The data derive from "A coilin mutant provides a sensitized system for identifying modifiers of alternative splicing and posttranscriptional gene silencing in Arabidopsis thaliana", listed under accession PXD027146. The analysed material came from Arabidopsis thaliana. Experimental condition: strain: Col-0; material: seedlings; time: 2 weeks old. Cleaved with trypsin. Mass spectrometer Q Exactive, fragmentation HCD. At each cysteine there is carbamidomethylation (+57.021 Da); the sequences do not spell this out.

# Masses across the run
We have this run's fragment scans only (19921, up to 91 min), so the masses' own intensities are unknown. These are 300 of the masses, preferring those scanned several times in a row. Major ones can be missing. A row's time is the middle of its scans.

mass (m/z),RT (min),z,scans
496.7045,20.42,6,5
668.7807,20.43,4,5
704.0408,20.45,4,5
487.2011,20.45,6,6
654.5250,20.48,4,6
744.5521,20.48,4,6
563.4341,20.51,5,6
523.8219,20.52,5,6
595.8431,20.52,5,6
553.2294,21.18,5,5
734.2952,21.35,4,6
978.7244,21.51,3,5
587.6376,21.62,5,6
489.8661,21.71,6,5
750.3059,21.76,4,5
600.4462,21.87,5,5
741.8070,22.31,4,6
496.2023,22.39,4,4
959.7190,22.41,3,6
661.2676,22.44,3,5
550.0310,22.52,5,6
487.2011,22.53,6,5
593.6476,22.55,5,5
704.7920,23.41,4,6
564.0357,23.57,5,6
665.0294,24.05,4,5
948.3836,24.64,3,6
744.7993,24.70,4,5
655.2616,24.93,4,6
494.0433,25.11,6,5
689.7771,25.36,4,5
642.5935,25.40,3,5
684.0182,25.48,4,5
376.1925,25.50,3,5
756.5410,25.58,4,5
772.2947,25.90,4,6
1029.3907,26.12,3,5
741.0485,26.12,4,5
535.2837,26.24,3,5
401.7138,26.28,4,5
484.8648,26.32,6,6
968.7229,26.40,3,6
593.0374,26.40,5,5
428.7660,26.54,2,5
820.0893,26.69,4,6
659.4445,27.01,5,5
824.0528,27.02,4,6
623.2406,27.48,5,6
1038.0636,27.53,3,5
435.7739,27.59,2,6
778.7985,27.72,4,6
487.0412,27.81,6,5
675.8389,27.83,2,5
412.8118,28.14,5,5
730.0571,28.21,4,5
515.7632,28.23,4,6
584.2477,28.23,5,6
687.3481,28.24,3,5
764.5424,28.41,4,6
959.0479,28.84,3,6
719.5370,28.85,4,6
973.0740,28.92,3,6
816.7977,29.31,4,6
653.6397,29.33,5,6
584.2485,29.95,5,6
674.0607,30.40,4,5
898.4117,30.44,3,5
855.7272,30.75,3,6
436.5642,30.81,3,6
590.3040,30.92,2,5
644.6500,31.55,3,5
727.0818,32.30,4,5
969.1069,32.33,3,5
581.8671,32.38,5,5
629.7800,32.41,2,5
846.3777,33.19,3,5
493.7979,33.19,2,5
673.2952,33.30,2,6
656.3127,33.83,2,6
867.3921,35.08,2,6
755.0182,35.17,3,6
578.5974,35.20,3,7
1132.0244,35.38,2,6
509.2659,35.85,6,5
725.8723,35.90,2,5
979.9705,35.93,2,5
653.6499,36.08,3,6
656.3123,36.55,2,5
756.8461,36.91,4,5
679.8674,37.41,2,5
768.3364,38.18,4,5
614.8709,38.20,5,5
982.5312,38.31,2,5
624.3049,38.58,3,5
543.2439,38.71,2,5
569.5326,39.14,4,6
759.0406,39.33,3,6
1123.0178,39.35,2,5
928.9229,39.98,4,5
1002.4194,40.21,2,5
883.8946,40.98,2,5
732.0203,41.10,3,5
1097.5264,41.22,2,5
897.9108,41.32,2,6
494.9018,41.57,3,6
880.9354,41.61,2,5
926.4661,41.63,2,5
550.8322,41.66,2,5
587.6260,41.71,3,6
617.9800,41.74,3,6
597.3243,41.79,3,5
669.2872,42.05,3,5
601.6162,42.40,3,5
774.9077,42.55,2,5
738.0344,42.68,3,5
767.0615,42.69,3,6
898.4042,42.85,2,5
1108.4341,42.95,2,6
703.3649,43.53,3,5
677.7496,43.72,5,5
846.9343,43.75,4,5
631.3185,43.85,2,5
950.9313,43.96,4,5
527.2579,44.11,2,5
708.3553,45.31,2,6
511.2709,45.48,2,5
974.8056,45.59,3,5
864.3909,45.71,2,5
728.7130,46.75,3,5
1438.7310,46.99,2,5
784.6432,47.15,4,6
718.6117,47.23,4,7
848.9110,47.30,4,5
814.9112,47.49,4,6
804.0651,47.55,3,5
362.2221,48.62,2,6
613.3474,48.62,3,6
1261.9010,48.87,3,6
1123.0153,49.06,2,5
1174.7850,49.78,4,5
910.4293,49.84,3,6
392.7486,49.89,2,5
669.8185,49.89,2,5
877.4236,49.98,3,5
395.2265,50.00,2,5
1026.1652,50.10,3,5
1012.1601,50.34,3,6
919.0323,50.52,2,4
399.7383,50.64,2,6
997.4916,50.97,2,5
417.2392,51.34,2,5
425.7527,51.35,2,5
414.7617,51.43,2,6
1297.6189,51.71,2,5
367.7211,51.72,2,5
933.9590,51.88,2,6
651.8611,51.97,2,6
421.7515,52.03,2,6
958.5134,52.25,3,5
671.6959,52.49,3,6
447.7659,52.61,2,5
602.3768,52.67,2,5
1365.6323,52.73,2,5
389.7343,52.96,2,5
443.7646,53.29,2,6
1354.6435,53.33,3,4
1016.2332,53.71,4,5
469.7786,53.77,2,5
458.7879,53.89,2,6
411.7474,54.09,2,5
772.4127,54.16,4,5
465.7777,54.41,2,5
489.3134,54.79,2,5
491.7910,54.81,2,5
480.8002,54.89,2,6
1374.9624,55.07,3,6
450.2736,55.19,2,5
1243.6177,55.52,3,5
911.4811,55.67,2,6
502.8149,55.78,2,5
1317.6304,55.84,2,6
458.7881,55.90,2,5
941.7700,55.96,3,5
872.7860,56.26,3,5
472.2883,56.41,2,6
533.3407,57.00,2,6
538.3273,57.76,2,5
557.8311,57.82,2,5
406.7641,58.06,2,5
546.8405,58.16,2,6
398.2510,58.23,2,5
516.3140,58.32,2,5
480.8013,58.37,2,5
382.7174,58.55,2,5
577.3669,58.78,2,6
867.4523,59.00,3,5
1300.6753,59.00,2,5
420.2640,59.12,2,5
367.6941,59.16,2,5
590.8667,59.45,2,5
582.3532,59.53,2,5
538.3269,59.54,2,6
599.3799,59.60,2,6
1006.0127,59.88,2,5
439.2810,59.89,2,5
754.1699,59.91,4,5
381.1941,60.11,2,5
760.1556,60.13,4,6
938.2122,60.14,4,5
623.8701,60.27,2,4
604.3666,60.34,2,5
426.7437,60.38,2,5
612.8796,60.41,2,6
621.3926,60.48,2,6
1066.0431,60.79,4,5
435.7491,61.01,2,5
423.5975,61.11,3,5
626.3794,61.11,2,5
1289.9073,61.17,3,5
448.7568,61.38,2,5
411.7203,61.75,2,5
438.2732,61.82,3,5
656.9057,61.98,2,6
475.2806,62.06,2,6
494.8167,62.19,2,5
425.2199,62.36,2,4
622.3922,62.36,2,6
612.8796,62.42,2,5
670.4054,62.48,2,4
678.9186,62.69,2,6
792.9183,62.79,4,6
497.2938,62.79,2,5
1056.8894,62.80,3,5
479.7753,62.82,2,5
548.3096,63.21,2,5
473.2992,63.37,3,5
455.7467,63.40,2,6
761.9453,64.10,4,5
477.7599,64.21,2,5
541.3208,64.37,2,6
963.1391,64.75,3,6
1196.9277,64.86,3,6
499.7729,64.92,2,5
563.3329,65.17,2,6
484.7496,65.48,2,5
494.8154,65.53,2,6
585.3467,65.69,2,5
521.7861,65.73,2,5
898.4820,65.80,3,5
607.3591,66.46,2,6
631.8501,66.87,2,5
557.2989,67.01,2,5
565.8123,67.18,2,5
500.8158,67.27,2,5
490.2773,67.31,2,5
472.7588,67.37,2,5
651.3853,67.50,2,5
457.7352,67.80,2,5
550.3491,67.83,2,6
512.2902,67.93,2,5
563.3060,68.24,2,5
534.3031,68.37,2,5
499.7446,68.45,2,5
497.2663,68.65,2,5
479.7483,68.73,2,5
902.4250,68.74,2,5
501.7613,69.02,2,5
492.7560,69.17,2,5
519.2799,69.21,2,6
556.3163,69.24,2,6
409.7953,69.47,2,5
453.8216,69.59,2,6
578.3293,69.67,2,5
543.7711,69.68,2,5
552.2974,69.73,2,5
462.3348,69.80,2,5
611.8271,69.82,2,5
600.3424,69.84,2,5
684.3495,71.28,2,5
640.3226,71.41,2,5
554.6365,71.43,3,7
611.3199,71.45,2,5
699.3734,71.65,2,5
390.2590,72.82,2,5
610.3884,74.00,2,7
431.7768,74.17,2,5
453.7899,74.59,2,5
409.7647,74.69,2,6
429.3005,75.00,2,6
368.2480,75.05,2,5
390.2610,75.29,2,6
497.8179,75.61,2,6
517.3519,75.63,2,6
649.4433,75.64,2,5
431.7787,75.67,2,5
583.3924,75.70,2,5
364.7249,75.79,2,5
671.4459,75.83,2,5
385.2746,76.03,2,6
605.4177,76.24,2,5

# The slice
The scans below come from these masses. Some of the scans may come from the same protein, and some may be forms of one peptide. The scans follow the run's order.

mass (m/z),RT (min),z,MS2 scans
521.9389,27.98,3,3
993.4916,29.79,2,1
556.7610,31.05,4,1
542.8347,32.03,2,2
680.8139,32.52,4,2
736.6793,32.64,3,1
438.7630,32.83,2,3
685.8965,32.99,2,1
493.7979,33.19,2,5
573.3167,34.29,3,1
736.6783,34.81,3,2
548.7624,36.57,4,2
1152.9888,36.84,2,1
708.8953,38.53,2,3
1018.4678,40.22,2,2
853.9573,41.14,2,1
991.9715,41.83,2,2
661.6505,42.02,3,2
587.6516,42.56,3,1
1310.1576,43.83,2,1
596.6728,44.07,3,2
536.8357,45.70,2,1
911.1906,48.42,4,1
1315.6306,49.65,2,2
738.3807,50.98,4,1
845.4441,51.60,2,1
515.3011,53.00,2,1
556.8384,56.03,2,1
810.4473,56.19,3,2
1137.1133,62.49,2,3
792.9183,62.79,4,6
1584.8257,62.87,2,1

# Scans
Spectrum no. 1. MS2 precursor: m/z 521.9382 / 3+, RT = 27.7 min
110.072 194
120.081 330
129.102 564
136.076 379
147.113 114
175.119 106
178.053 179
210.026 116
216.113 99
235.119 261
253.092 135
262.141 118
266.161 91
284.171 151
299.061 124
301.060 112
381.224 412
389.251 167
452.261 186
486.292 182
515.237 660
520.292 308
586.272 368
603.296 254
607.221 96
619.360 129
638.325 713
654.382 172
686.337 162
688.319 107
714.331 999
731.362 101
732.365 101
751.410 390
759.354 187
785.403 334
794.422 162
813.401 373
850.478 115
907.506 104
Proposed peptide: RGWDAQVLGEAPHK - 0.99
Identified fragments: 147.113 [y1], 284.171 [y2], 381.224 [y3], 452.261 [y4], 638.325 [y6], 751.410 [y7], 850.478 [y8], 515.237 [b4], 586.272 [b5], 714.331 [b6], 813.401 [b7], 129.102 [y1-H2O], 266.161 [y2-H2O], 686.337 [a6], 785.403 [a7], 235.119 [internal PH], 110.072 [H immonium]

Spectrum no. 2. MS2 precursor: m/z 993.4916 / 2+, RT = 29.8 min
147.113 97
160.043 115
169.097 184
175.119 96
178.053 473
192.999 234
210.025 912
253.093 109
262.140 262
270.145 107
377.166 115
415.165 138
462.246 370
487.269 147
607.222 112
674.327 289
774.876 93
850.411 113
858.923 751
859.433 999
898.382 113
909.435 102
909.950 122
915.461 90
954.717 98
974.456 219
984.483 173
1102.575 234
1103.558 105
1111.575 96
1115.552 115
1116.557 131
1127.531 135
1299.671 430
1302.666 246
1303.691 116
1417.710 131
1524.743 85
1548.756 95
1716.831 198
Proposed peptide: APTPAMDSLKDGKPDTWR - 0.99
Identified fragments: 175.119 [y1], 462.246 [y3], 674.327 [y5], 859.433 [y7], 974.456 [y8], 1102.575 [y9], 1302.666 [y11], 1417.710 [y12], 1548.756 [y13], 774.876 [y13++], 1716.831 [y15], 858.923 [y15++], 909.435 [y16++], 169.097 [b2], 270.145 [b3], 1127.531 [b11], 1524.743 [b15], 850.411 [y15-NH3++], 984.483 [parent-H2O++], 415.165 [internal PAMD]

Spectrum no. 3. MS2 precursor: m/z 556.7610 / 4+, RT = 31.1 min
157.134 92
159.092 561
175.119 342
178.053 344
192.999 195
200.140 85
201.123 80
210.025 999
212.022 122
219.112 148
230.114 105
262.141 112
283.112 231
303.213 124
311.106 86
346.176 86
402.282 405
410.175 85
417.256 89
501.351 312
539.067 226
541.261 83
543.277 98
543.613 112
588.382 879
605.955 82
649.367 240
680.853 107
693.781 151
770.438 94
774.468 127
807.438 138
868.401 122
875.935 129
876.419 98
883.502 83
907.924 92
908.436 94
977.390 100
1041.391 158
Proposed peptide: M(ox)YVTM(ox)DRYENDWSVVKR - 0.99
Identified fragments: 175.119 [y1], 303.213 [y2], 402.282 [y3], 501.351 [y4], 588.382 [y5], 774.468 [y6], 907.924 [y14++], 311.106 [b2], 410.175 [b3], 875.935 [y14-CH4SO++], 346.176 [b3-CH4SO], 283.112 [a2], 201.123 [internal VT], 159.092 [W immonium]

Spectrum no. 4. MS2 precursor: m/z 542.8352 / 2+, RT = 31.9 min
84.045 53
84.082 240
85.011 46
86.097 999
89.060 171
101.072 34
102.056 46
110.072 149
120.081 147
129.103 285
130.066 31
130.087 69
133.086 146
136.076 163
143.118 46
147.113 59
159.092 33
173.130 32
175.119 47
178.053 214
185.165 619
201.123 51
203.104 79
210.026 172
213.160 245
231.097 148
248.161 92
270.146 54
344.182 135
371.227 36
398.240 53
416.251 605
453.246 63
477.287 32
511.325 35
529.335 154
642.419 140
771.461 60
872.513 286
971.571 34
Proposed peptide: IVTEILPATK - 0.99
Identified fragments: 147.113 [y1], 248.161 [y2], 416.251 [y4], 529.335 [y5], 642.419 [y6], 771.461 [y7], 872.513 [y8], 971.571 [y9], 213.160 [b2], 129.103 [y1-H2O], 130.087 [y1-NH3], 398.240 [y4-H2O], 511.325 [y5-H2O], 477.287 [y9-H2O++], 185.165 [a2], 173.130 [internal VT-CO], 201.123 [internal VT], 203.104 [internal TE-CO], 231.097 [internal TE], 270.146 [internal PAT], 344.182 [internal TEI], 84.045 [E-H2O immonium], 84.082 [K-NH3 immonium], 86.097 [L/I immonium], 102.056 [E immonium]

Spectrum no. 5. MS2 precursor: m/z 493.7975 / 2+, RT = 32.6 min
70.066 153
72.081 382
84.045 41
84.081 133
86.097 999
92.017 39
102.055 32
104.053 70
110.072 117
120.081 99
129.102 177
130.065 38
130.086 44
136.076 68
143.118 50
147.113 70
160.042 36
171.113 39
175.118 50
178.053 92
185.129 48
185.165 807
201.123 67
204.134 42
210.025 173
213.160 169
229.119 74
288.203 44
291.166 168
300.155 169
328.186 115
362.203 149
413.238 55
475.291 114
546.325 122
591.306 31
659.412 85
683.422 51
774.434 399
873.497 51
Proposed peptide: LVDLALASGK - 0.99
Identified fragments: 147.113 [y1], 204.134 [y2], 291.166 [y3], 362.203 [y4], 475.291 [y5], 546.325 [y6], 659.412 [y7], 774.434 [y8], 873.497 [y9], 213.160 [b2], 328.186 [b3], 129.102 [y1-H2O], 130.086 [y1-NH3], 185.165 [a2], 185.129 [internal LA], 201.123 [internal DL-CO], 229.119 [internal DL], 300.155 [internal DLA], 413.238 [internal DLAL], 72.081 [V immonium], 84.081 [K-NH3 immonium], 86.097 [L/I immonium]

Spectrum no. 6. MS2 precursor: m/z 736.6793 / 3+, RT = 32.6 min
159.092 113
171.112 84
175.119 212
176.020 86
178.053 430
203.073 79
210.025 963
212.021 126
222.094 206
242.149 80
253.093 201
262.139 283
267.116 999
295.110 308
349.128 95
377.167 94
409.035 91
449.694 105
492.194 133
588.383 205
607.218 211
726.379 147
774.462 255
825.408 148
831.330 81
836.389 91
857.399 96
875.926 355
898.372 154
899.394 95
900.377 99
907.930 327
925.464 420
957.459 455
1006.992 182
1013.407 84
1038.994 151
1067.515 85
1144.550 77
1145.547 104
Relative to scan 3, the neutral mass is about 16.00 Da lighter. Shared peaks include that scan's y1, y5, y6 and y14++. Shifted by that mass: that scan's b2 to 295.110.
Proposed peptide: MYVTM(ox)DRYENDWSVVKR - 0.99
Identified fragments: 175.119 [y1], 588.383 [y5], 774.462 [y6], 726.379 [y11++], 857.399 [y13++], 907.930 [y14++], 957.459 [y15++], 1038.994 [y16++], 295.110 [b2], 825.408 [y13-CH4SO++], 875.926 [y14-CH4SO++], 925.464 [y15-CH4SO++], 1006.992 [y16-CH4SO++], 267.116 [a2], 159.092 [W immonium]

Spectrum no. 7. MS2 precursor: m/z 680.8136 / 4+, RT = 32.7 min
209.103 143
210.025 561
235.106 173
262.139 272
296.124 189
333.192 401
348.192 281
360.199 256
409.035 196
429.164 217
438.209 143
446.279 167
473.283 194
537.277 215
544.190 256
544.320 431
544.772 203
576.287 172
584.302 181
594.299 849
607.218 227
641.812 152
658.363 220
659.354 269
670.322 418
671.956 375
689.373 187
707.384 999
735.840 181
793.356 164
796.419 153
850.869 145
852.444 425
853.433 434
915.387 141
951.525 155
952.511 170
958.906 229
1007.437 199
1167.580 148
Proposed peptide: AHGTAVGLPSEDDMGN(deam)SEVGHNALGAGR - 0.90; AHGTAVGLPSEDDMGNSEVGHN(deam)ALGAGR - 0.05
Localization is not certain.
Identified fragments, assuming the first: 360.199 [y4], 473.283 [y5], 544.320 [y6], 658.363 [y7], 852.444 [y9], 1167.580 [y12], 584.302 [y12++], 641.812 [y13++], 670.322 [y14++], 735.840 [y15++], 793.356 [y16++], 850.869 [y17++], 915.387 [y18++], 958.906 [y19++], 1007.437 [y20++], 671.956 [y20+++], 209.103 [b2], 438.209 [b5], 537.277 [b6], 594.299 [b7], 707.384 [b8], 576.287 [b7-H2O], 689.373 [b8-H2O], 429.164 [internal PSED], 544.190 [internal PSEDD]

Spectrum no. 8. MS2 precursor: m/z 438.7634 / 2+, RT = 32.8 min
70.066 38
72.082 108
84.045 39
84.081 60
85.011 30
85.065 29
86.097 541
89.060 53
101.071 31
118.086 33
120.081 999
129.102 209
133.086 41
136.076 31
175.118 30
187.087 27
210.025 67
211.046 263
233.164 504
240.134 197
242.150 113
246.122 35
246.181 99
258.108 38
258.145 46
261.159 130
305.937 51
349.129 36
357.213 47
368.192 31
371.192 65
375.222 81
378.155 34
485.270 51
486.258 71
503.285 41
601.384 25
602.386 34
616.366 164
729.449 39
Proposed peptide: FLLQEKV - 0.99
Identified fragments: 118.086 [y1], 246.181 [y2], 375.222 [y3], 503.285 [y4], 616.366 [y5], 729.449 [y6], 261.159 [b2], 357.213 [y3-H2O], 486.258 [y4-NH3], 485.270 [b4-NH3], 233.164 [a2], 240.134 [internal EK-H2O], 242.150 [internal LQ], 258.108 [internal QE], 258.145 [internal EK], 371.192 [internal LQE], 72.082 [V immonium], 84.045 [E-H2O immonium], 84.081 [K-NH3 immonium], 86.097 [L/I immonium], 101.071 [Q immonium], 120.081 [F immonium]

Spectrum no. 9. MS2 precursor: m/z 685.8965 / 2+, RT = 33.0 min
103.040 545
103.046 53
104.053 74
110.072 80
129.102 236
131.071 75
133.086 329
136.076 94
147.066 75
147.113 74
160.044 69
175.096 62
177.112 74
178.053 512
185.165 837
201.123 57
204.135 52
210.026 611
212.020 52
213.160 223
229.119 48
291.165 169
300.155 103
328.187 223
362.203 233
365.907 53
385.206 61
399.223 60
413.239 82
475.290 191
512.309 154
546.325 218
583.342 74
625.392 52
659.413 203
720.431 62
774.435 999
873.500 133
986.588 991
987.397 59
Compared with scan 5, the neutral mass is about 384.20 Da heavier. The peaks in common include that scan's y2, y3, y4, y5, y6, y7, y8 and y9.
Proposed peptide: QGAKLVDLALASGK - 0.90
Identified fragments: 147.113 [y1], 204.135 [y2], 291.165 [y3], 362.203 [y4], 475.290 [y5], 546.325 [y6], 659.413 [y7], 774.435 [y8], 873.500 [y9], 986.588 [y10], 413.239 [b8++], 129.102 [y1-H2O], 185.165 [internal LV-CO], 201.123 [internal DL-CO], 213.160 [internal LV], 229.119 [internal DL], 300.155 [internal DLA], 328.187 [internal LVD], 399.223 [internal VDLA]

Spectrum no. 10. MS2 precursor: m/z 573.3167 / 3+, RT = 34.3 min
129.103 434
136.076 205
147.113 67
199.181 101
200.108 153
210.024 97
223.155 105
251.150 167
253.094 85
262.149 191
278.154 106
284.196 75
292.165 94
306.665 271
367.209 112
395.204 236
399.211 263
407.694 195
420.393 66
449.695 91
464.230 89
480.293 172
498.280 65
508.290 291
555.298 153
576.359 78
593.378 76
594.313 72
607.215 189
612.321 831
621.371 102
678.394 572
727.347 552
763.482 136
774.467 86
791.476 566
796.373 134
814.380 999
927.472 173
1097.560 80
Proposed peptide: GTVHLIGLLSDGGVHSR - 0.99
Identified fragments: 262.149 [y2], 399.211 [y3], 200.108 [y3++], 498.280 [y4], 555.298 [y5], 278.154 [y5++], 612.321 [y6], 306.665 [y6++], 727.347 [y7], 814.380 [y8], 407.694 [y8++], 927.472 [y9], 464.230 [y9++], 1097.560 [y11], 395.204 [b4], 508.290 [b5], 621.371 [b6], 678.394 [b7], 791.476 [b8], 594.313 [y6-H2O], 796.373 [y8-H2O], 367.209 [a4], 480.293 [a5], 593.378 [a6], 763.482 [a8], 223.155 [internal HL-CO], 251.150 [internal HL], 284.196 [internal LIG]

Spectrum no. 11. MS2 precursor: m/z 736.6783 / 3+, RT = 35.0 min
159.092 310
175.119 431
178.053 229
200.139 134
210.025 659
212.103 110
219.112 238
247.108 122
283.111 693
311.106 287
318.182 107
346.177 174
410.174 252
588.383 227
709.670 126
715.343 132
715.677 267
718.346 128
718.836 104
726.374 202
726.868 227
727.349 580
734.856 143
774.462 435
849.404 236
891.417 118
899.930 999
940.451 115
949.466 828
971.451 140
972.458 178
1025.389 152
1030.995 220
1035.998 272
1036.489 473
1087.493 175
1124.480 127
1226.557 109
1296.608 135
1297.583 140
Same precursor as scan 6, but 2 min later. A modification may sit on another residue here, which would move the fragments between the two sites. Shared peaks include that scan's y1, y5, y6 and y11++.
Proposed peptide: M(ox)YVTMDRYENDWSVVKR - 0.99
Identified fragments: 175.119 [y1], 588.383 [y5], 774.462 [y6], 726.374 [y11++], 849.404 [y13++], 899.930 [y14++], 949.466 [y15++], 1030.995 [y16++], 311.106 [b2], 410.174 [b3], 891.417 [y14-NH3++], 940.451 [y15-H2O++], 247.108 [b2-CH4SO], 346.177 [b3-CH4SO], 283.111 [a2], 715.343 [parent-CH4SO+++], 159.092 [W immonium], 715.677 [parent-CH4SO+++ isotope]

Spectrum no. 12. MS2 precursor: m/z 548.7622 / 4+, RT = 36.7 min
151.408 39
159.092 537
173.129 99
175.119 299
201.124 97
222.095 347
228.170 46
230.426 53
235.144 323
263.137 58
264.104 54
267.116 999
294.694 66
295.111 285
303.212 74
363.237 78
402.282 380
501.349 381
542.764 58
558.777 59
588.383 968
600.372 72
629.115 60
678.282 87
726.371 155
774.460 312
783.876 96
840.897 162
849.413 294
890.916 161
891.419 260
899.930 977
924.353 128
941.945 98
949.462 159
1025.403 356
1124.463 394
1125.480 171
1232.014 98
Against scan 11, the neutral mass is about 15.99 Da lighter. Shared peaks include that scan's y1, y5, y6, y11++, y13++, y14++ and y15++. Moved by the same mass: scan 11's b2 to 295.111.
Proposed peptide: MYVTMDRYENDWSVVKR - 0.99
Identified fragments: 175.119 [y1], 303.212 [y2], 402.282 [y3], 501.349 [y4], 588.383 [y5], 294.694 [y5++], 774.460 [y6], 726.371 [y11++], 783.876 [y12++], 849.413 [y13++], 899.930 [y14++], 949.462 [y15++], 295.111 [b2], 840.897 [y13-NH3++], 890.916 [y14-H2O++], 891.419 [y14-NH3++], 267.116 [a2], 173.129 [internal VT-CO], 201.124 [internal VT], 228.170 [internal VK], 235.144 [internal YV-CO], 263.137 [internal YV], 159.092 [W immonium]

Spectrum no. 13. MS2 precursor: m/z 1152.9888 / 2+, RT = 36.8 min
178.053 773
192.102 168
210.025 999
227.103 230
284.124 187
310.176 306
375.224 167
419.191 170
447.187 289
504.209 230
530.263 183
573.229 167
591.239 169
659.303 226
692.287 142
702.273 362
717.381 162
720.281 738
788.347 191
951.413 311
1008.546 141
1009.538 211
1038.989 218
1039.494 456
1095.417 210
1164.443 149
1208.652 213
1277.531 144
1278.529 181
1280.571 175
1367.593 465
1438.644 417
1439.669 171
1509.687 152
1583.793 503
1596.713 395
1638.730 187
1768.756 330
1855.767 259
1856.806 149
Proposed peptide: YTGGASGDSAASESLYEEGYKY - 0.99
Identified fragments: 310.176 [y2], 530.263 [y4], 659.303 [y5], 788.347 [y6], 951.413 [y7], 1280.571 [y10], 1367.593 [y11], 1438.644 [y12], 1509.687 [y13], 1596.713 [y14], 1768.756 [y16], 1855.767 [y17]

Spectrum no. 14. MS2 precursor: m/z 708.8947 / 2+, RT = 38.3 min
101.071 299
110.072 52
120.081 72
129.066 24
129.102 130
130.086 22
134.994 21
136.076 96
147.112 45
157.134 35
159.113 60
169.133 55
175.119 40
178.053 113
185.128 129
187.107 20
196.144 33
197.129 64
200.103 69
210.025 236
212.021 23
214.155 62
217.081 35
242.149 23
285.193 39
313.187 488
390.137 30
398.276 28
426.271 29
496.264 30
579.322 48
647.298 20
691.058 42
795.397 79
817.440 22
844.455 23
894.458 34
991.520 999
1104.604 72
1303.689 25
Proposed peptide: IAQIPVSEAYLGR - 0.99
Identified fragments: 175.119 [y1], 579.322 [y5], 795.397 [y7], 991.520 [y9], 496.264 [y9++], 1104.604 [y10], 1303.689 [y12], 185.128 [b2], 313.187 [b3], 426.271 [b4], 157.134 [a2], 285.193 [a3], 398.276 [a4], 159.113 [internal VS-CO], 169.133 [internal PV-CO], 187.107 [internal VS], 197.129 [internal PV], 200.103 [internal AQ], 214.155 [internal QI-CO], 217.081 [internal SE], 242.149 [internal QI], 647.298 [internal PVSEAY], 101.071 [Q immonium], 136.076 [Y immonium]

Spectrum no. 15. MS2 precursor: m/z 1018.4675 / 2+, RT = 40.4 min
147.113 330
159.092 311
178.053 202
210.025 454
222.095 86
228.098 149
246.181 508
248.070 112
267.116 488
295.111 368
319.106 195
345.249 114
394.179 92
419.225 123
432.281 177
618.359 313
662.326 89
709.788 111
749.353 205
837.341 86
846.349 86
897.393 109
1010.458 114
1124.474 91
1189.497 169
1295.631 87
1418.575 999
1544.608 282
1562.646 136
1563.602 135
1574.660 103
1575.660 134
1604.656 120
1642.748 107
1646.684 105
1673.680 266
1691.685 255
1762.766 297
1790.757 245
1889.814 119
Against scan 12, this peptide measures about 156.10 Da lighter. Recurring here: scan 12's b2. Shifted by that mass: scan 12's y2 to 147.113 (y1 here), y3 to 246.181 (y2 here), y4 to 345.249 (y3 here), y5 to 432.281 (y4 here), y6 to 618.359 (y5 here).
Proposed peptide: MYVTMDRYENDWSVVK - 0.99
Identified fragments: 147.113 [y1], 246.181 [y2], 345.249 [y3], 432.281 [y4], 618.359 [y5], 1295.631 [y10], 1642.748 [y13], 295.111 [b2], 394.179 [b3], 897.393 [b7], 1189.497 [b9], 1418.575 [b11], 709.788 [b11++], 1604.656 [b12], 1691.685 [b13], 846.349 [b13++], 1790.757 [b14], 1889.814 [b15], 1673.680 [b13-H2O], 837.341 [b13-H2O++], 267.116 [a2], 1762.766 [a14], 159.092 [W immonium]

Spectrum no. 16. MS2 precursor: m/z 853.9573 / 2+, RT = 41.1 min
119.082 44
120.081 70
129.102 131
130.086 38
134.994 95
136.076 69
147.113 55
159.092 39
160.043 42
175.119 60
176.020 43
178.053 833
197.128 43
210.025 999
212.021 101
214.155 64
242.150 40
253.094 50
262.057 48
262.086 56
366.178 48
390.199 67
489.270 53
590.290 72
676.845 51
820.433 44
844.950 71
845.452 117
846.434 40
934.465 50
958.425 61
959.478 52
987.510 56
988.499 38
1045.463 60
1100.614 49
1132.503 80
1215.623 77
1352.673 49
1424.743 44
Proposed peptide: QILHDIANALEVNEK - 0.99
Identified fragments: 147.113 [y1], 390.199 [y3], 489.270 [y4], 987.510 [y9], 1215.623 [y11], 1352.673 [y12], 676.845 [y12++], 242.150 [b2], 129.102 [y1-H2O], 130.086 [y1-NH3], 590.290 [b5-NH3], 214.155 [a2], 844.950 [parent-H2O++], 845.452 [parent-NH3++], 366.178 [internal LHD]

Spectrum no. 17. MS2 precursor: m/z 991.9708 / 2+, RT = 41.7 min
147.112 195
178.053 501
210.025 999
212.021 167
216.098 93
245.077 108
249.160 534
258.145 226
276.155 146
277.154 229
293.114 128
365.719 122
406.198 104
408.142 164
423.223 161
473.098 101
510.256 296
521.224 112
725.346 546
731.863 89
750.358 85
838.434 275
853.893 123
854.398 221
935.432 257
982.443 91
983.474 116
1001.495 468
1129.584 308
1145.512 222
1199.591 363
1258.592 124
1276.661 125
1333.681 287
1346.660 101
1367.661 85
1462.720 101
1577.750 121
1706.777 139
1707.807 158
Proposed peptide: IYEDEGFKYISQSFEK - 0.99
Identified fragments: 147.112 [y1], 276.155 [y2], 423.223 [y3], 510.256 [y4], 725.346 [y6], 838.434 [y7], 1001.495 [y8], 1129.584 [y9], 1276.661 [y10], 1333.681 [y11], 1462.720 [y12], 731.863 [y12++], 1577.750 [y13], 1706.777 [y14], 853.893 [y14++], 935.432 [y15++], 277.154 [b2], 406.198 [b3], 521.224 [b4], 982.443 [b8], 1145.512 [b9], 1258.592 [b10], 1707.807 [b14], 854.398 [b14++], 258.145 [y2-H2O], 249.160 [a2], 216.098 [internal SQ], 245.077 [internal ED], 293.114 [internal YE], 408.142 [internal YED]

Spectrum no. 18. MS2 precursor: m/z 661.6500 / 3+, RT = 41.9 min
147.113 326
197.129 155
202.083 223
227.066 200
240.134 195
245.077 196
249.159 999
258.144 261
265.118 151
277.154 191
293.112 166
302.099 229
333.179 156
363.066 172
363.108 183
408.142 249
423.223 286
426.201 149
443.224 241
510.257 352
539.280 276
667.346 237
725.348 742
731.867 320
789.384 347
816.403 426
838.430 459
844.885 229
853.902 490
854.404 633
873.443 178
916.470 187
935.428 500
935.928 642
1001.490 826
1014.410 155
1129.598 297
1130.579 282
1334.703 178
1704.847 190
The same neutral mass as scan 17, in a different charge state and at about the same time. Shared peaks include that scan's y4, y6, y7, y8, y9, y12++, y14++ and y15++.
Proposed peptide: IYEDEGFKYISQSFEK - 0.99
Identified fragments: 147.113 [y1], 423.223 [y3], 510.257 [y4], 725.348 [y6], 838.430 [y7], 1001.490 [y8], 1129.598 [y9], 667.346 [y11++], 731.867 [y12++], 789.384 [y13++], 853.902 [y14++], 935.428 [y15++], 277.154 [b2], 854.404 [b14++], 258.144 [y2-H2O], 844.885 [y14-H2O++], 249.159 [a2], 227.066 [internal ED-H2O], 245.077 [internal ED], 265.118 [internal YE-CO], 293.112 [internal YE], 302.099 [internal DEG], 408.142 [internal YED], 935.928 [y15++ isotope]

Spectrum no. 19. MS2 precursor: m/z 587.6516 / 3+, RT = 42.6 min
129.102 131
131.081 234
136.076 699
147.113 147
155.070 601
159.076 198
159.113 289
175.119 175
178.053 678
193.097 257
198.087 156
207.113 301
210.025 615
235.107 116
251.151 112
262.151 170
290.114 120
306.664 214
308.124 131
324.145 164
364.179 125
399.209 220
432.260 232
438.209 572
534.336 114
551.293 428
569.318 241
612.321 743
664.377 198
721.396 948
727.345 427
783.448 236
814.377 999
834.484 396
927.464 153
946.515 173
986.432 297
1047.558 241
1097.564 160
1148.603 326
Relative to scan 10, this peptide measures about 43.00 Da heavier. The peaks in common include that scan's y2, y3, y6, y6++, y7, y8, y9 and y11. Shifted by that mass: that scan's b4 to 438.209, b5 to 551.293, b6 to 664.377, b7 to 721.396, b8 to 834.484.
Proposed peptide: (carb)-GTVHLIGLLSDGGVHSR - 0.75; none of these - 0.25
Identified fragments: 175.119 [y1], 262.151 [y2], 399.209 [y3], 612.321 [y6], 306.664 [y6++], 727.345 [y7], 364.179 [y7++], 814.377 [y8], 927.464 [y9], 1097.564 [y11], 438.209 [b4], 551.293 [b5], 664.377 [b6], 721.396 [b7], 834.484 [b8], 251.151 [internal HL]

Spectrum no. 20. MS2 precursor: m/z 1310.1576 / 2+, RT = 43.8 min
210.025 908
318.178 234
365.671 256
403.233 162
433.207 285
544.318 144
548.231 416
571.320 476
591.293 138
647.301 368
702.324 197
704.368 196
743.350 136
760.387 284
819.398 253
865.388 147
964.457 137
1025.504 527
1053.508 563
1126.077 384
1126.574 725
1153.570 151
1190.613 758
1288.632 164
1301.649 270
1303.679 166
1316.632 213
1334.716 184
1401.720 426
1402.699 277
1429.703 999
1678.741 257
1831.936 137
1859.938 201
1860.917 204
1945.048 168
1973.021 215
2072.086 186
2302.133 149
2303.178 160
Proposed peptide: TLRAEPGANDQYLPSFVIVDDNGK - 0.90
Identified fragments: 318.178 [y3], 433.207 [y4], 548.231 [y5], 647.301 [y6], 760.387 [y7], 1190.613 [y11], 1303.679 [y12], 571.320 [b5], 1025.504 [b10], 1153.570 [b11], 1316.632 [b12], 1429.703 [b13], 1859.938 [b17], 1973.021 [b18], 2072.086 [b19], 2302.133 [b21], 743.350 [y7-NH3], 1288.632 [a12], 1401.720 [a13], 1831.936 [a17], 1301.649 [parent-NH3++], 544.318 [internal PSFVI]

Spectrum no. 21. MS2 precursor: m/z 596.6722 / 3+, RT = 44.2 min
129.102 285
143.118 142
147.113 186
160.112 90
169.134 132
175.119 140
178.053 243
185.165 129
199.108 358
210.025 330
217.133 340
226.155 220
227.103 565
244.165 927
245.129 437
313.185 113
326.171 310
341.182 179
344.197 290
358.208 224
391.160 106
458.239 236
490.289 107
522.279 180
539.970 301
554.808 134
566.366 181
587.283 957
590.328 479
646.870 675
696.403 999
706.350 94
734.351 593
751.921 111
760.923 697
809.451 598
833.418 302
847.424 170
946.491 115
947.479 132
Proposed peptide: VAPEVIAEYTVTALRR - 0.90
Identified fragments: 175.119 [y1], 490.289 [y8++], 554.808 [y9++], 590.328 [y10++], 646.870 [y11++], 696.403 [y12++], 760.923 [y13++], 539.970 [y14+++], 751.921 [y13-H2O++], 143.118 [a2], 326.171 [internal PEV]

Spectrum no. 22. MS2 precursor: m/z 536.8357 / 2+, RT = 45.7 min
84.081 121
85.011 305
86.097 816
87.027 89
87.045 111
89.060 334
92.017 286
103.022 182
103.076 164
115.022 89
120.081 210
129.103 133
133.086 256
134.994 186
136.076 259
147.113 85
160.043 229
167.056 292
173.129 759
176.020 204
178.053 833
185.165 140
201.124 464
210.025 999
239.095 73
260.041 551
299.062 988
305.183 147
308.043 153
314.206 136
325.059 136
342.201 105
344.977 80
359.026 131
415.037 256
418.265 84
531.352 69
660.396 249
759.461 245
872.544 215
Proposed peptide: SLLVELISAK - 0.99
Identified fragments: 147.113 [y1], 305.183 [y3], 418.265 [y4], 531.352 [y5], 660.396 [y6], 759.461 [y7], 872.544 [y8], 201.124 [b2], 314.206 [b3], 129.103 [y1-H2O], 173.129 [a2], 342.201 [internal LVE], 84.081 [K-NH3 immonium], 86.097 [L/I immonium]

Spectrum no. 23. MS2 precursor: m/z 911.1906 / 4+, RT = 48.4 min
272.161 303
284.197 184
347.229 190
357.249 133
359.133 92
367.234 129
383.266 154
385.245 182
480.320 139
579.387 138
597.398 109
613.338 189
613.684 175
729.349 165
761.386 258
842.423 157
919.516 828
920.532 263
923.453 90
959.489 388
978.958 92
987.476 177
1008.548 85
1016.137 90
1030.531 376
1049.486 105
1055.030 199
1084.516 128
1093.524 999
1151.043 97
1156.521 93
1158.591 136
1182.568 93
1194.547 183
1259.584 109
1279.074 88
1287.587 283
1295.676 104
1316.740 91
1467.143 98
Proposed peptide: TIGLIVLDGWGESDPDQYNCIHKAPTPAMDSLK - 0.90
Identified fragments: 347.229 [y3], 761.386 [y7], 959.489 [y9], 1030.531 [y10], 1295.676 [y12], 923.453 [y16++], 987.476 [y17++], 1093.524 [y19++], 729.349 [y19+++], 1151.043 [y20++], 1194.547 [y21++], 1287.587 [y23++], 272.161 [b3], 385.245 [b4], 597.398 [b6], 1084.516 [y19-H2O++], 1279.074 [y23-NH3++], 367.234 [b4-H2O], 480.320 [b5-H2O], 579.387 [b6-H2O], 357.249 [a4], 284.197 [internal IGL], 359.133 [internal DGW], 383.266 [internal GLIV]

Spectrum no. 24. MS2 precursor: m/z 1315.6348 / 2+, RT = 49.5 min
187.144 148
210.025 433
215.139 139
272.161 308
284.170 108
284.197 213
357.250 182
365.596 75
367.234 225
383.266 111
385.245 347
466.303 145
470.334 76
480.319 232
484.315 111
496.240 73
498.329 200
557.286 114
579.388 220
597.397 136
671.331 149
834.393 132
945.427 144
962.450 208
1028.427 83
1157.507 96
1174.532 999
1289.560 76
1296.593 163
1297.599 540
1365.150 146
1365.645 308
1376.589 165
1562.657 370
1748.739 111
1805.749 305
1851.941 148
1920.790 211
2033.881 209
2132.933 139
Against scan 23, the neutral mass is about 1011.48 Da lighter. Shared peaks include scan 23's b3, b4 and b6.
Proposed peptide: TIGLIVLDGWGESDPDQYNCIHK - 0.99
Identified fragments: 284.170 [y2], 557.286 [y4], 671.331 [y5], 834.393 [y6], 962.450 [y7], 1174.532 [y9], 1289.560 [y10], 1376.589 [y11], 1562.657 [y13], 1748.739 [y14], 1805.749 [y15], 1920.790 [y16], 2033.881 [y17], 2132.933 [y18], 215.139 [b2], 272.161 [b3], 385.245 [b4], 498.329 [b5], 597.397 [b6], 945.427 [y7-NH3], 1157.507 [y9-NH3], 367.234 [b4-H2O], 480.319 [b5-H2O], 579.388 [b6-H2O], 187.144 [a2], 357.250 [a4], 470.334 [a5], 284.197 [internal IGL], 383.266 [internal GLIV]

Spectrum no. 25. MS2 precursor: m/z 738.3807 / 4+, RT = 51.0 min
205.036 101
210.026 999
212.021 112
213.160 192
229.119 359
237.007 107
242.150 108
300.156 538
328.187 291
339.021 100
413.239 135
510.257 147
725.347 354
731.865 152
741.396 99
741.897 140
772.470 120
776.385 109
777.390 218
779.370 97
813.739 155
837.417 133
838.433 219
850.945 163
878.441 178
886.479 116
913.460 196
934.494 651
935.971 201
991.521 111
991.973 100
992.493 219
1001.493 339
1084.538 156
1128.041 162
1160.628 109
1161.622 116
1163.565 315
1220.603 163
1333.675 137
Compared with scan 18, this peptide measures about 967.57 Da heavier. Recurring here: that scan's y4, y6, y7, y8 and y12++.
Proposed peptide: LVDLALASGKIYEDEGFKYISQSFEK - 0.99
Identified fragments: 510.257 [y4], 725.347 [y6], 838.433 [y7], 1001.493 [y8], 1333.675 [y11], 731.865 [y12++], 991.973 [y16++], 1084.538 [y18++], 1128.041 [y19++], 1163.565 [y20++], 813.739 [y21+++], 837.417 [y22+++], 913.460 [y24+++], 213.160 [b2], 328.187 [b3], 300.156 [internal DLA], 413.239 [internal DLAL]

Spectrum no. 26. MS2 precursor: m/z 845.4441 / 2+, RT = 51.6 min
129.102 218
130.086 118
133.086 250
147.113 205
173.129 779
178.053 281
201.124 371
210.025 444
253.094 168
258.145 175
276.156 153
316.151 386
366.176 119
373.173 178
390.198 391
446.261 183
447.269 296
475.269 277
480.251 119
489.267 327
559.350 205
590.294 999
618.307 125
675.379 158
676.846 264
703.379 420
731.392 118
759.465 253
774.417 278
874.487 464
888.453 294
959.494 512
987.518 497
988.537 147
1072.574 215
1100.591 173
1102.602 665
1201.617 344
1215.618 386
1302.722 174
Relative to scan 16, this peptide measures about 17.03 Da lighter. The peaks in common include scan 16's y1, y3, y4, y9, y11 and y12++.
Proposed peptide: (pyro)-QILHDIANALEVNEK - 0.99
Identified fragments: 147.113 [y1], 276.156 [y2], 390.198 [y3], 489.267 [y4], 618.307 [y5], 731.392 [y6], 987.518 [y9], 1100.591 [y10], 1215.618 [y11], 676.846 [y12++], 475.269 [b4], 590.294 [b5], 703.379 [b6], 774.417 [b7], 888.453 [b8], 959.494 [b9], 480.251 [b9++], 1072.574 [b10], 1201.617 [b11], 129.102 [y1-H2O], 130.086 [y1-NH3], 258.145 [y2-H2O], 373.173 [y3-NH3], 447.269 [a4], 675.379 [a6], 253.094 [internal HD], 366.176 [internal LHD]

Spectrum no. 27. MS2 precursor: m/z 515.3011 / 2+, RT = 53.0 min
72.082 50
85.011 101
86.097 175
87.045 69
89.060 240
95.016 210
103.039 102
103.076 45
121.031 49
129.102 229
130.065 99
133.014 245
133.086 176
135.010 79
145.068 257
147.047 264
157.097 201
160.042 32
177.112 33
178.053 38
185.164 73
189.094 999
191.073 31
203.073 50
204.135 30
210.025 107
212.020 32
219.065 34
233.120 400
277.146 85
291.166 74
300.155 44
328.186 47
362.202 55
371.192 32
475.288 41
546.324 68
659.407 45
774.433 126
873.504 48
Relative to scan 5, this peptide measures about 43.01 Da heavier. The peaks in common include scan 5's y2, y3, y4, y5, y6, y7, y8 and y9. Moved by the same mass: scan 5's b3 to 371.192.
Proposed peptide: (carb)-LVDLALASGK - 0.90
Identified fragments: 204.135 [y2], 291.166 [y3], 362.202 [y4], 475.288 [y5], 546.324 [y6], 659.407 [y7], 774.433 [y8], 873.504 [y9], 157.097 [b1], 371.192 [b3], 129.102 [a1], 300.155 [internal DLA], 328.186 [internal VDL], 72.082 [V immonium], 86.097 [L/I immonium]

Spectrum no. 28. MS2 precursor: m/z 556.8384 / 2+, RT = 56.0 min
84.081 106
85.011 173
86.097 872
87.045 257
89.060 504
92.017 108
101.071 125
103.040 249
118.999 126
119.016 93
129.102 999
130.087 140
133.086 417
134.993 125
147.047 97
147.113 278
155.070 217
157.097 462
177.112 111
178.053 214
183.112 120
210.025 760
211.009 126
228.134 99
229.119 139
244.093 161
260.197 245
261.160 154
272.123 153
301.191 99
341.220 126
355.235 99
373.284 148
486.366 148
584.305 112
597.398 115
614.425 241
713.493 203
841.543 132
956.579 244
Proposed peptide: (carb)-LDQVQLLLK - 0.85; none of these - 0.15
Identified fragments: 147.113 [y1], 260.197 [y2], 373.284 [y3], 486.366 [y4], 614.425 [y5], 713.493 [y6], 956.579 [y8], 157.097 [b1], 272.123 [b2], 130.087 [y1-NH3], 597.398 [y5-NH3], 129.102 [a1], 228.134 [internal QV], 244.093 [internal DQ], 341.220 [internal VQL], 355.235 [internal QLL], 84.081 [K-NH3 immonium], 86.097 [L/I immonium], 101.071 [Q immonium]

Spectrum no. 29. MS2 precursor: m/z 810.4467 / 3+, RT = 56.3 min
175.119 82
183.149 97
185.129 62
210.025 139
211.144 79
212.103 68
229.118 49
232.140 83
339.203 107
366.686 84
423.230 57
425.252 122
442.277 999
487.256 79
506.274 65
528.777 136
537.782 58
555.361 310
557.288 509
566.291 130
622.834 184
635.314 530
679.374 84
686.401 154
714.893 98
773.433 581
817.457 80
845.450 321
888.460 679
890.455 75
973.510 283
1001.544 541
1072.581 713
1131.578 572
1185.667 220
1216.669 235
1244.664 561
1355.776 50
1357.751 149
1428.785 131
Proposed peptide: RSVYEPLQTGLIAIDSMIPIGR - 0.99
Identified fragments: 175.119 [y1], 232.140 [y2], 442.277 [y4], 555.361 [y5], 686.401 [y6], 773.433 [y7], 888.460 [y8], 1001.544 [y9], 1072.581 [y10], 1185.667 [y11], 1355.776 [y13], 506.274 [b4], 635.314 [b5], 366.686 [b6++], 845.450 [b7], 423.230 [b7++], 973.510 [b8], 487.256 [b8++], 537.782 [b9++], 1131.578 [b10], 566.291 [b10++], 1244.664 [b11], 622.834 [b11++], 1357.751 [b12], 679.374 [b12++], 1428.785 [b13], 714.893 [b13++], 425.252 [y4-NH3], 528.777 [b9-H2O++], 557.288 [b10-H2O++], 817.457 [a7], 1216.669 [a11], 183.149 [internal PL-CO], 185.129 [internal IA], 211.144 [internal PL], 229.118 [internal ID], 339.203 [internal PLQ]

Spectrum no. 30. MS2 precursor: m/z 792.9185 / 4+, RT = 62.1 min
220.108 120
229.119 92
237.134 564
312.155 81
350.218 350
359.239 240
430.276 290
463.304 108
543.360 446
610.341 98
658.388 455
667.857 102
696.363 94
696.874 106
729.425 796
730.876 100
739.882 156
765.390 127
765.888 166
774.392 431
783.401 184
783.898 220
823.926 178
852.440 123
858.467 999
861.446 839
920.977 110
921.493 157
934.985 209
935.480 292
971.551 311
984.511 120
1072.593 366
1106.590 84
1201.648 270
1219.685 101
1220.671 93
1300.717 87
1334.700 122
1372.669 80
Proposed peptide: VHILTDGRDVLDGSSVGFVETLEADLAALR - 0.99
Identified fragments: 359.239 [y3], 430.276 [y4], 543.360 [y5], 658.388 [y6], 729.425 [y7], 858.467 [y8], 971.551 [y9], 1072.593 [y10], 1201.648 [y11], 1300.717 [y12], 237.134 [b2], 350.218 [b3], 463.304 [b4], 1106.590 [b10], 1219.685 [b11], 610.341 [b11++], 1334.700 [b12], 667.857 [b12++], 696.363 [b13++], 739.882 [b14++], 783.401 [b15++], 861.446 [b17++], 934.985 [b18++], 984.511 [b19++], 730.876 [b14-H2O++], 774.392 [b15-H2O++], 823.926 [b16-H2O++], 852.440 [b17-H2O++], 229.119 [internal LD], 783.898 [b15++ isotope], 935.480 [b18++ isotope]

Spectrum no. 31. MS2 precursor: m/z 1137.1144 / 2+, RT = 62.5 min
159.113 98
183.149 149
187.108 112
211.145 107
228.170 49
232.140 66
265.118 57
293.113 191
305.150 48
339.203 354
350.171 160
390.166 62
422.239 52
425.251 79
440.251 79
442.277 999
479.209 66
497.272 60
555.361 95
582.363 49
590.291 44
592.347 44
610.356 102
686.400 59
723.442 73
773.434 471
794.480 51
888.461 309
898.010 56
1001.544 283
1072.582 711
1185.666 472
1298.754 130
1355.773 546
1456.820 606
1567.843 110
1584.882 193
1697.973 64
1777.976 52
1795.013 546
Compared with scan 29, the neutral mass is about 156.10 Da lighter. The peaks in common include that scan's y5, y6, y7, y8, y9, y10, y11 and y13. Shifted by that mass: scan 29's b4 to 350.171 (b3 here), b5 to 479.209 (b4 here).
Proposed peptide: SVYEPLQTGLIAIDSMIPIGR - 0.99
Identified fragments: 232.140 [y2], 442.277 [y4], 555.361 [y5], 686.400 [y6], 773.434 [y7], 888.461 [y8], 1001.544 [y9], 1072.582 [y10], 1185.666 [y11], 1298.754 [y12], 1355.773 [y13], 1456.820 [y14], 1584.882 [y15], 1697.973 [y16], 1795.013 [y17], 898.010 [y17++], 187.108 [b2], 350.171 [b3], 479.209 [b4], 425.251 [y4-NH3], 1567.843 [y15-NH3], 1777.976 [y17-NH3], 159.113 [a2], 183.149 [internal PL-CO], 211.145 [internal PL], 265.118 [internal YE-CO], 293.113 [internal YE], 339.203 [internal PLQ], 390.166 [internal YEP], 440.251 [internal PLQT], 497.272 [internal PLQTG], 610.356 [internal PLQTGL]

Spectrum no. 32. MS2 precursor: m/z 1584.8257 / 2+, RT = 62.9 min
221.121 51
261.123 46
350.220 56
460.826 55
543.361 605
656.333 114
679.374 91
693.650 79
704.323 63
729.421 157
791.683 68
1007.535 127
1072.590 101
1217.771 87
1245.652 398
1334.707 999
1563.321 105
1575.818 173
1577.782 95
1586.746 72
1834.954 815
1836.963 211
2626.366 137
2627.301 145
Same neutral mass as scan 30, in a different charge state. Shared peaks include scan 30's b3, b12, y5, y7 and y10.
Proposed peptide: VHILTDGRDVLDGSSVGFVETLEADLAALR - 0.60; none of these - 0.40
Identified fragments: 543.361 [y5], 729.421 [y7], 1072.590 [y10], 1834.954 [y18], 1245.652 [y24++], 350.220 [b3], 679.374 [b6], 1007.535 [b9], 1334.707 [b12], 1575.818 [parent-H2O++]

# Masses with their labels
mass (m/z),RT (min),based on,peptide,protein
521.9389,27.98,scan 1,RGWDAQVLGEAPHK,PGM2 (or a close relative)
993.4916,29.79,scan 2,APTPAMDSLKDGKPDTWR,PGM2
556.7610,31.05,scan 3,M(ox)YVTM(ox)DRYENDWSVVKR,PGM2
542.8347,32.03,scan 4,IVTEILPATK,MSR4
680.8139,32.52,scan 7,AHGTAVGLPSEDDMGN(deam)SEVGHNALGAGR (site uncertain),PGM2 (or a close relative)
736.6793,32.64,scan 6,MYVTM(ox)DRYENDWSVVKR,PGM2
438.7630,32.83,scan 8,FLLQEKV,atpA
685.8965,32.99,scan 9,QGAKLVDLALASGK,PGM2
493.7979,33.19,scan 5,LVDLALASGK,PGM2
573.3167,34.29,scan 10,GTVHLIGLLSDGGVHSR,PGM2
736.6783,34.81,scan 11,M(ox)YVTMDRYENDWSVVKR,PGM2
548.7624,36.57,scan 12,MYVTMDRYENDWSVVKR,PGM2
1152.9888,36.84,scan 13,YTGGASGDSAASESLYEEGYKY,FBA5
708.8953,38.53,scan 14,IAQIPVSEAYLGR,atpA
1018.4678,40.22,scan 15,MYVTMDRYENDWSVVK,PGM2
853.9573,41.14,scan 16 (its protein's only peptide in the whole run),QILHDIANALEVNEK,P5CSB (rests on one peptide)
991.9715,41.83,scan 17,IYEDEGFKYISQSFEK,PGM2
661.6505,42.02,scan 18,IYEDEGFKYISQSFEK,PGM2
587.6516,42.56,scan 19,(carb)-GTVHLIGLLSDGGVHSR (uncertain),"PGM2, if the peptide is right"
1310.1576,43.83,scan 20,TLRAEPGANDQYLPSFVIVDDNGK,PGM2
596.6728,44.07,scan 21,VAPEVIAEYTVTALRR,FBA5
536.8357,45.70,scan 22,SLLVELISAK,LOX2
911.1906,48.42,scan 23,TIGLIVLDGWGESDPDQYNCIHKAPTPAMDSLK,PGM2
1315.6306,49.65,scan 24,TIGLIVLDGWGESDPDQYNCIHK,PGM2
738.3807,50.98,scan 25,LVDLALASGKIYEDEGFKYISQSFEK,PGM2
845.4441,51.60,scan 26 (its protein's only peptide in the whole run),(pyro)-QILHDIANALEVNEK,P5CSB (rests on one peptide)
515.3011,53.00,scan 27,(carb)-LVDLALASGK,PGM2
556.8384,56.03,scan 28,(carb)-LDQVQLLLK,PGM2
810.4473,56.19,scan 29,RSVYEPLQTGLIAIDSMIPIGR,atpA
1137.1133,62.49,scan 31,SVYEPLQTGLIAIDSMIPIGR,atpA
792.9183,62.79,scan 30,VHILTDGRDVLDGSSVGFVETLEADLAALR,PGM2
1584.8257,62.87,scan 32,VHILTDGRDVLDGSSVGFVETLEADLAALR (uncertain),"PGM2, if the peptide is right"

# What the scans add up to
- Scans 1, 2, 3, 5, 6, 7, 9, 10, 11, 12, 15, 17, 18, 20, 23, 24, 25, 27, 28 and 30: 15 peptides of Probable 2,3-bisphosphoglycerate-independent phosphoglycerate mutase 2 (PGM2, Q9M9K1). These scans cover residues 22-62, 66-93, 97-152, 164-193, 208-237 and 247-270 of its 560 residues. 2 of the peptides could also come from a close relative. Scans 19 and 32 may belong here too.
- Scans 8, 14, 29 and 31: 4 peptides of ATP synthase subunit alpha, chloroplastic (atpA, P56757). These scans cover residues 95-107, 141-162 and 501-507 of its 507 residues.
- Scans 13 and 21: 2 peptides of Fructose-bisphosphate aldolase 5, cytosolic (FBA5, O65581). These scans cover residues 238-253 and 337-358 of its 358 residues.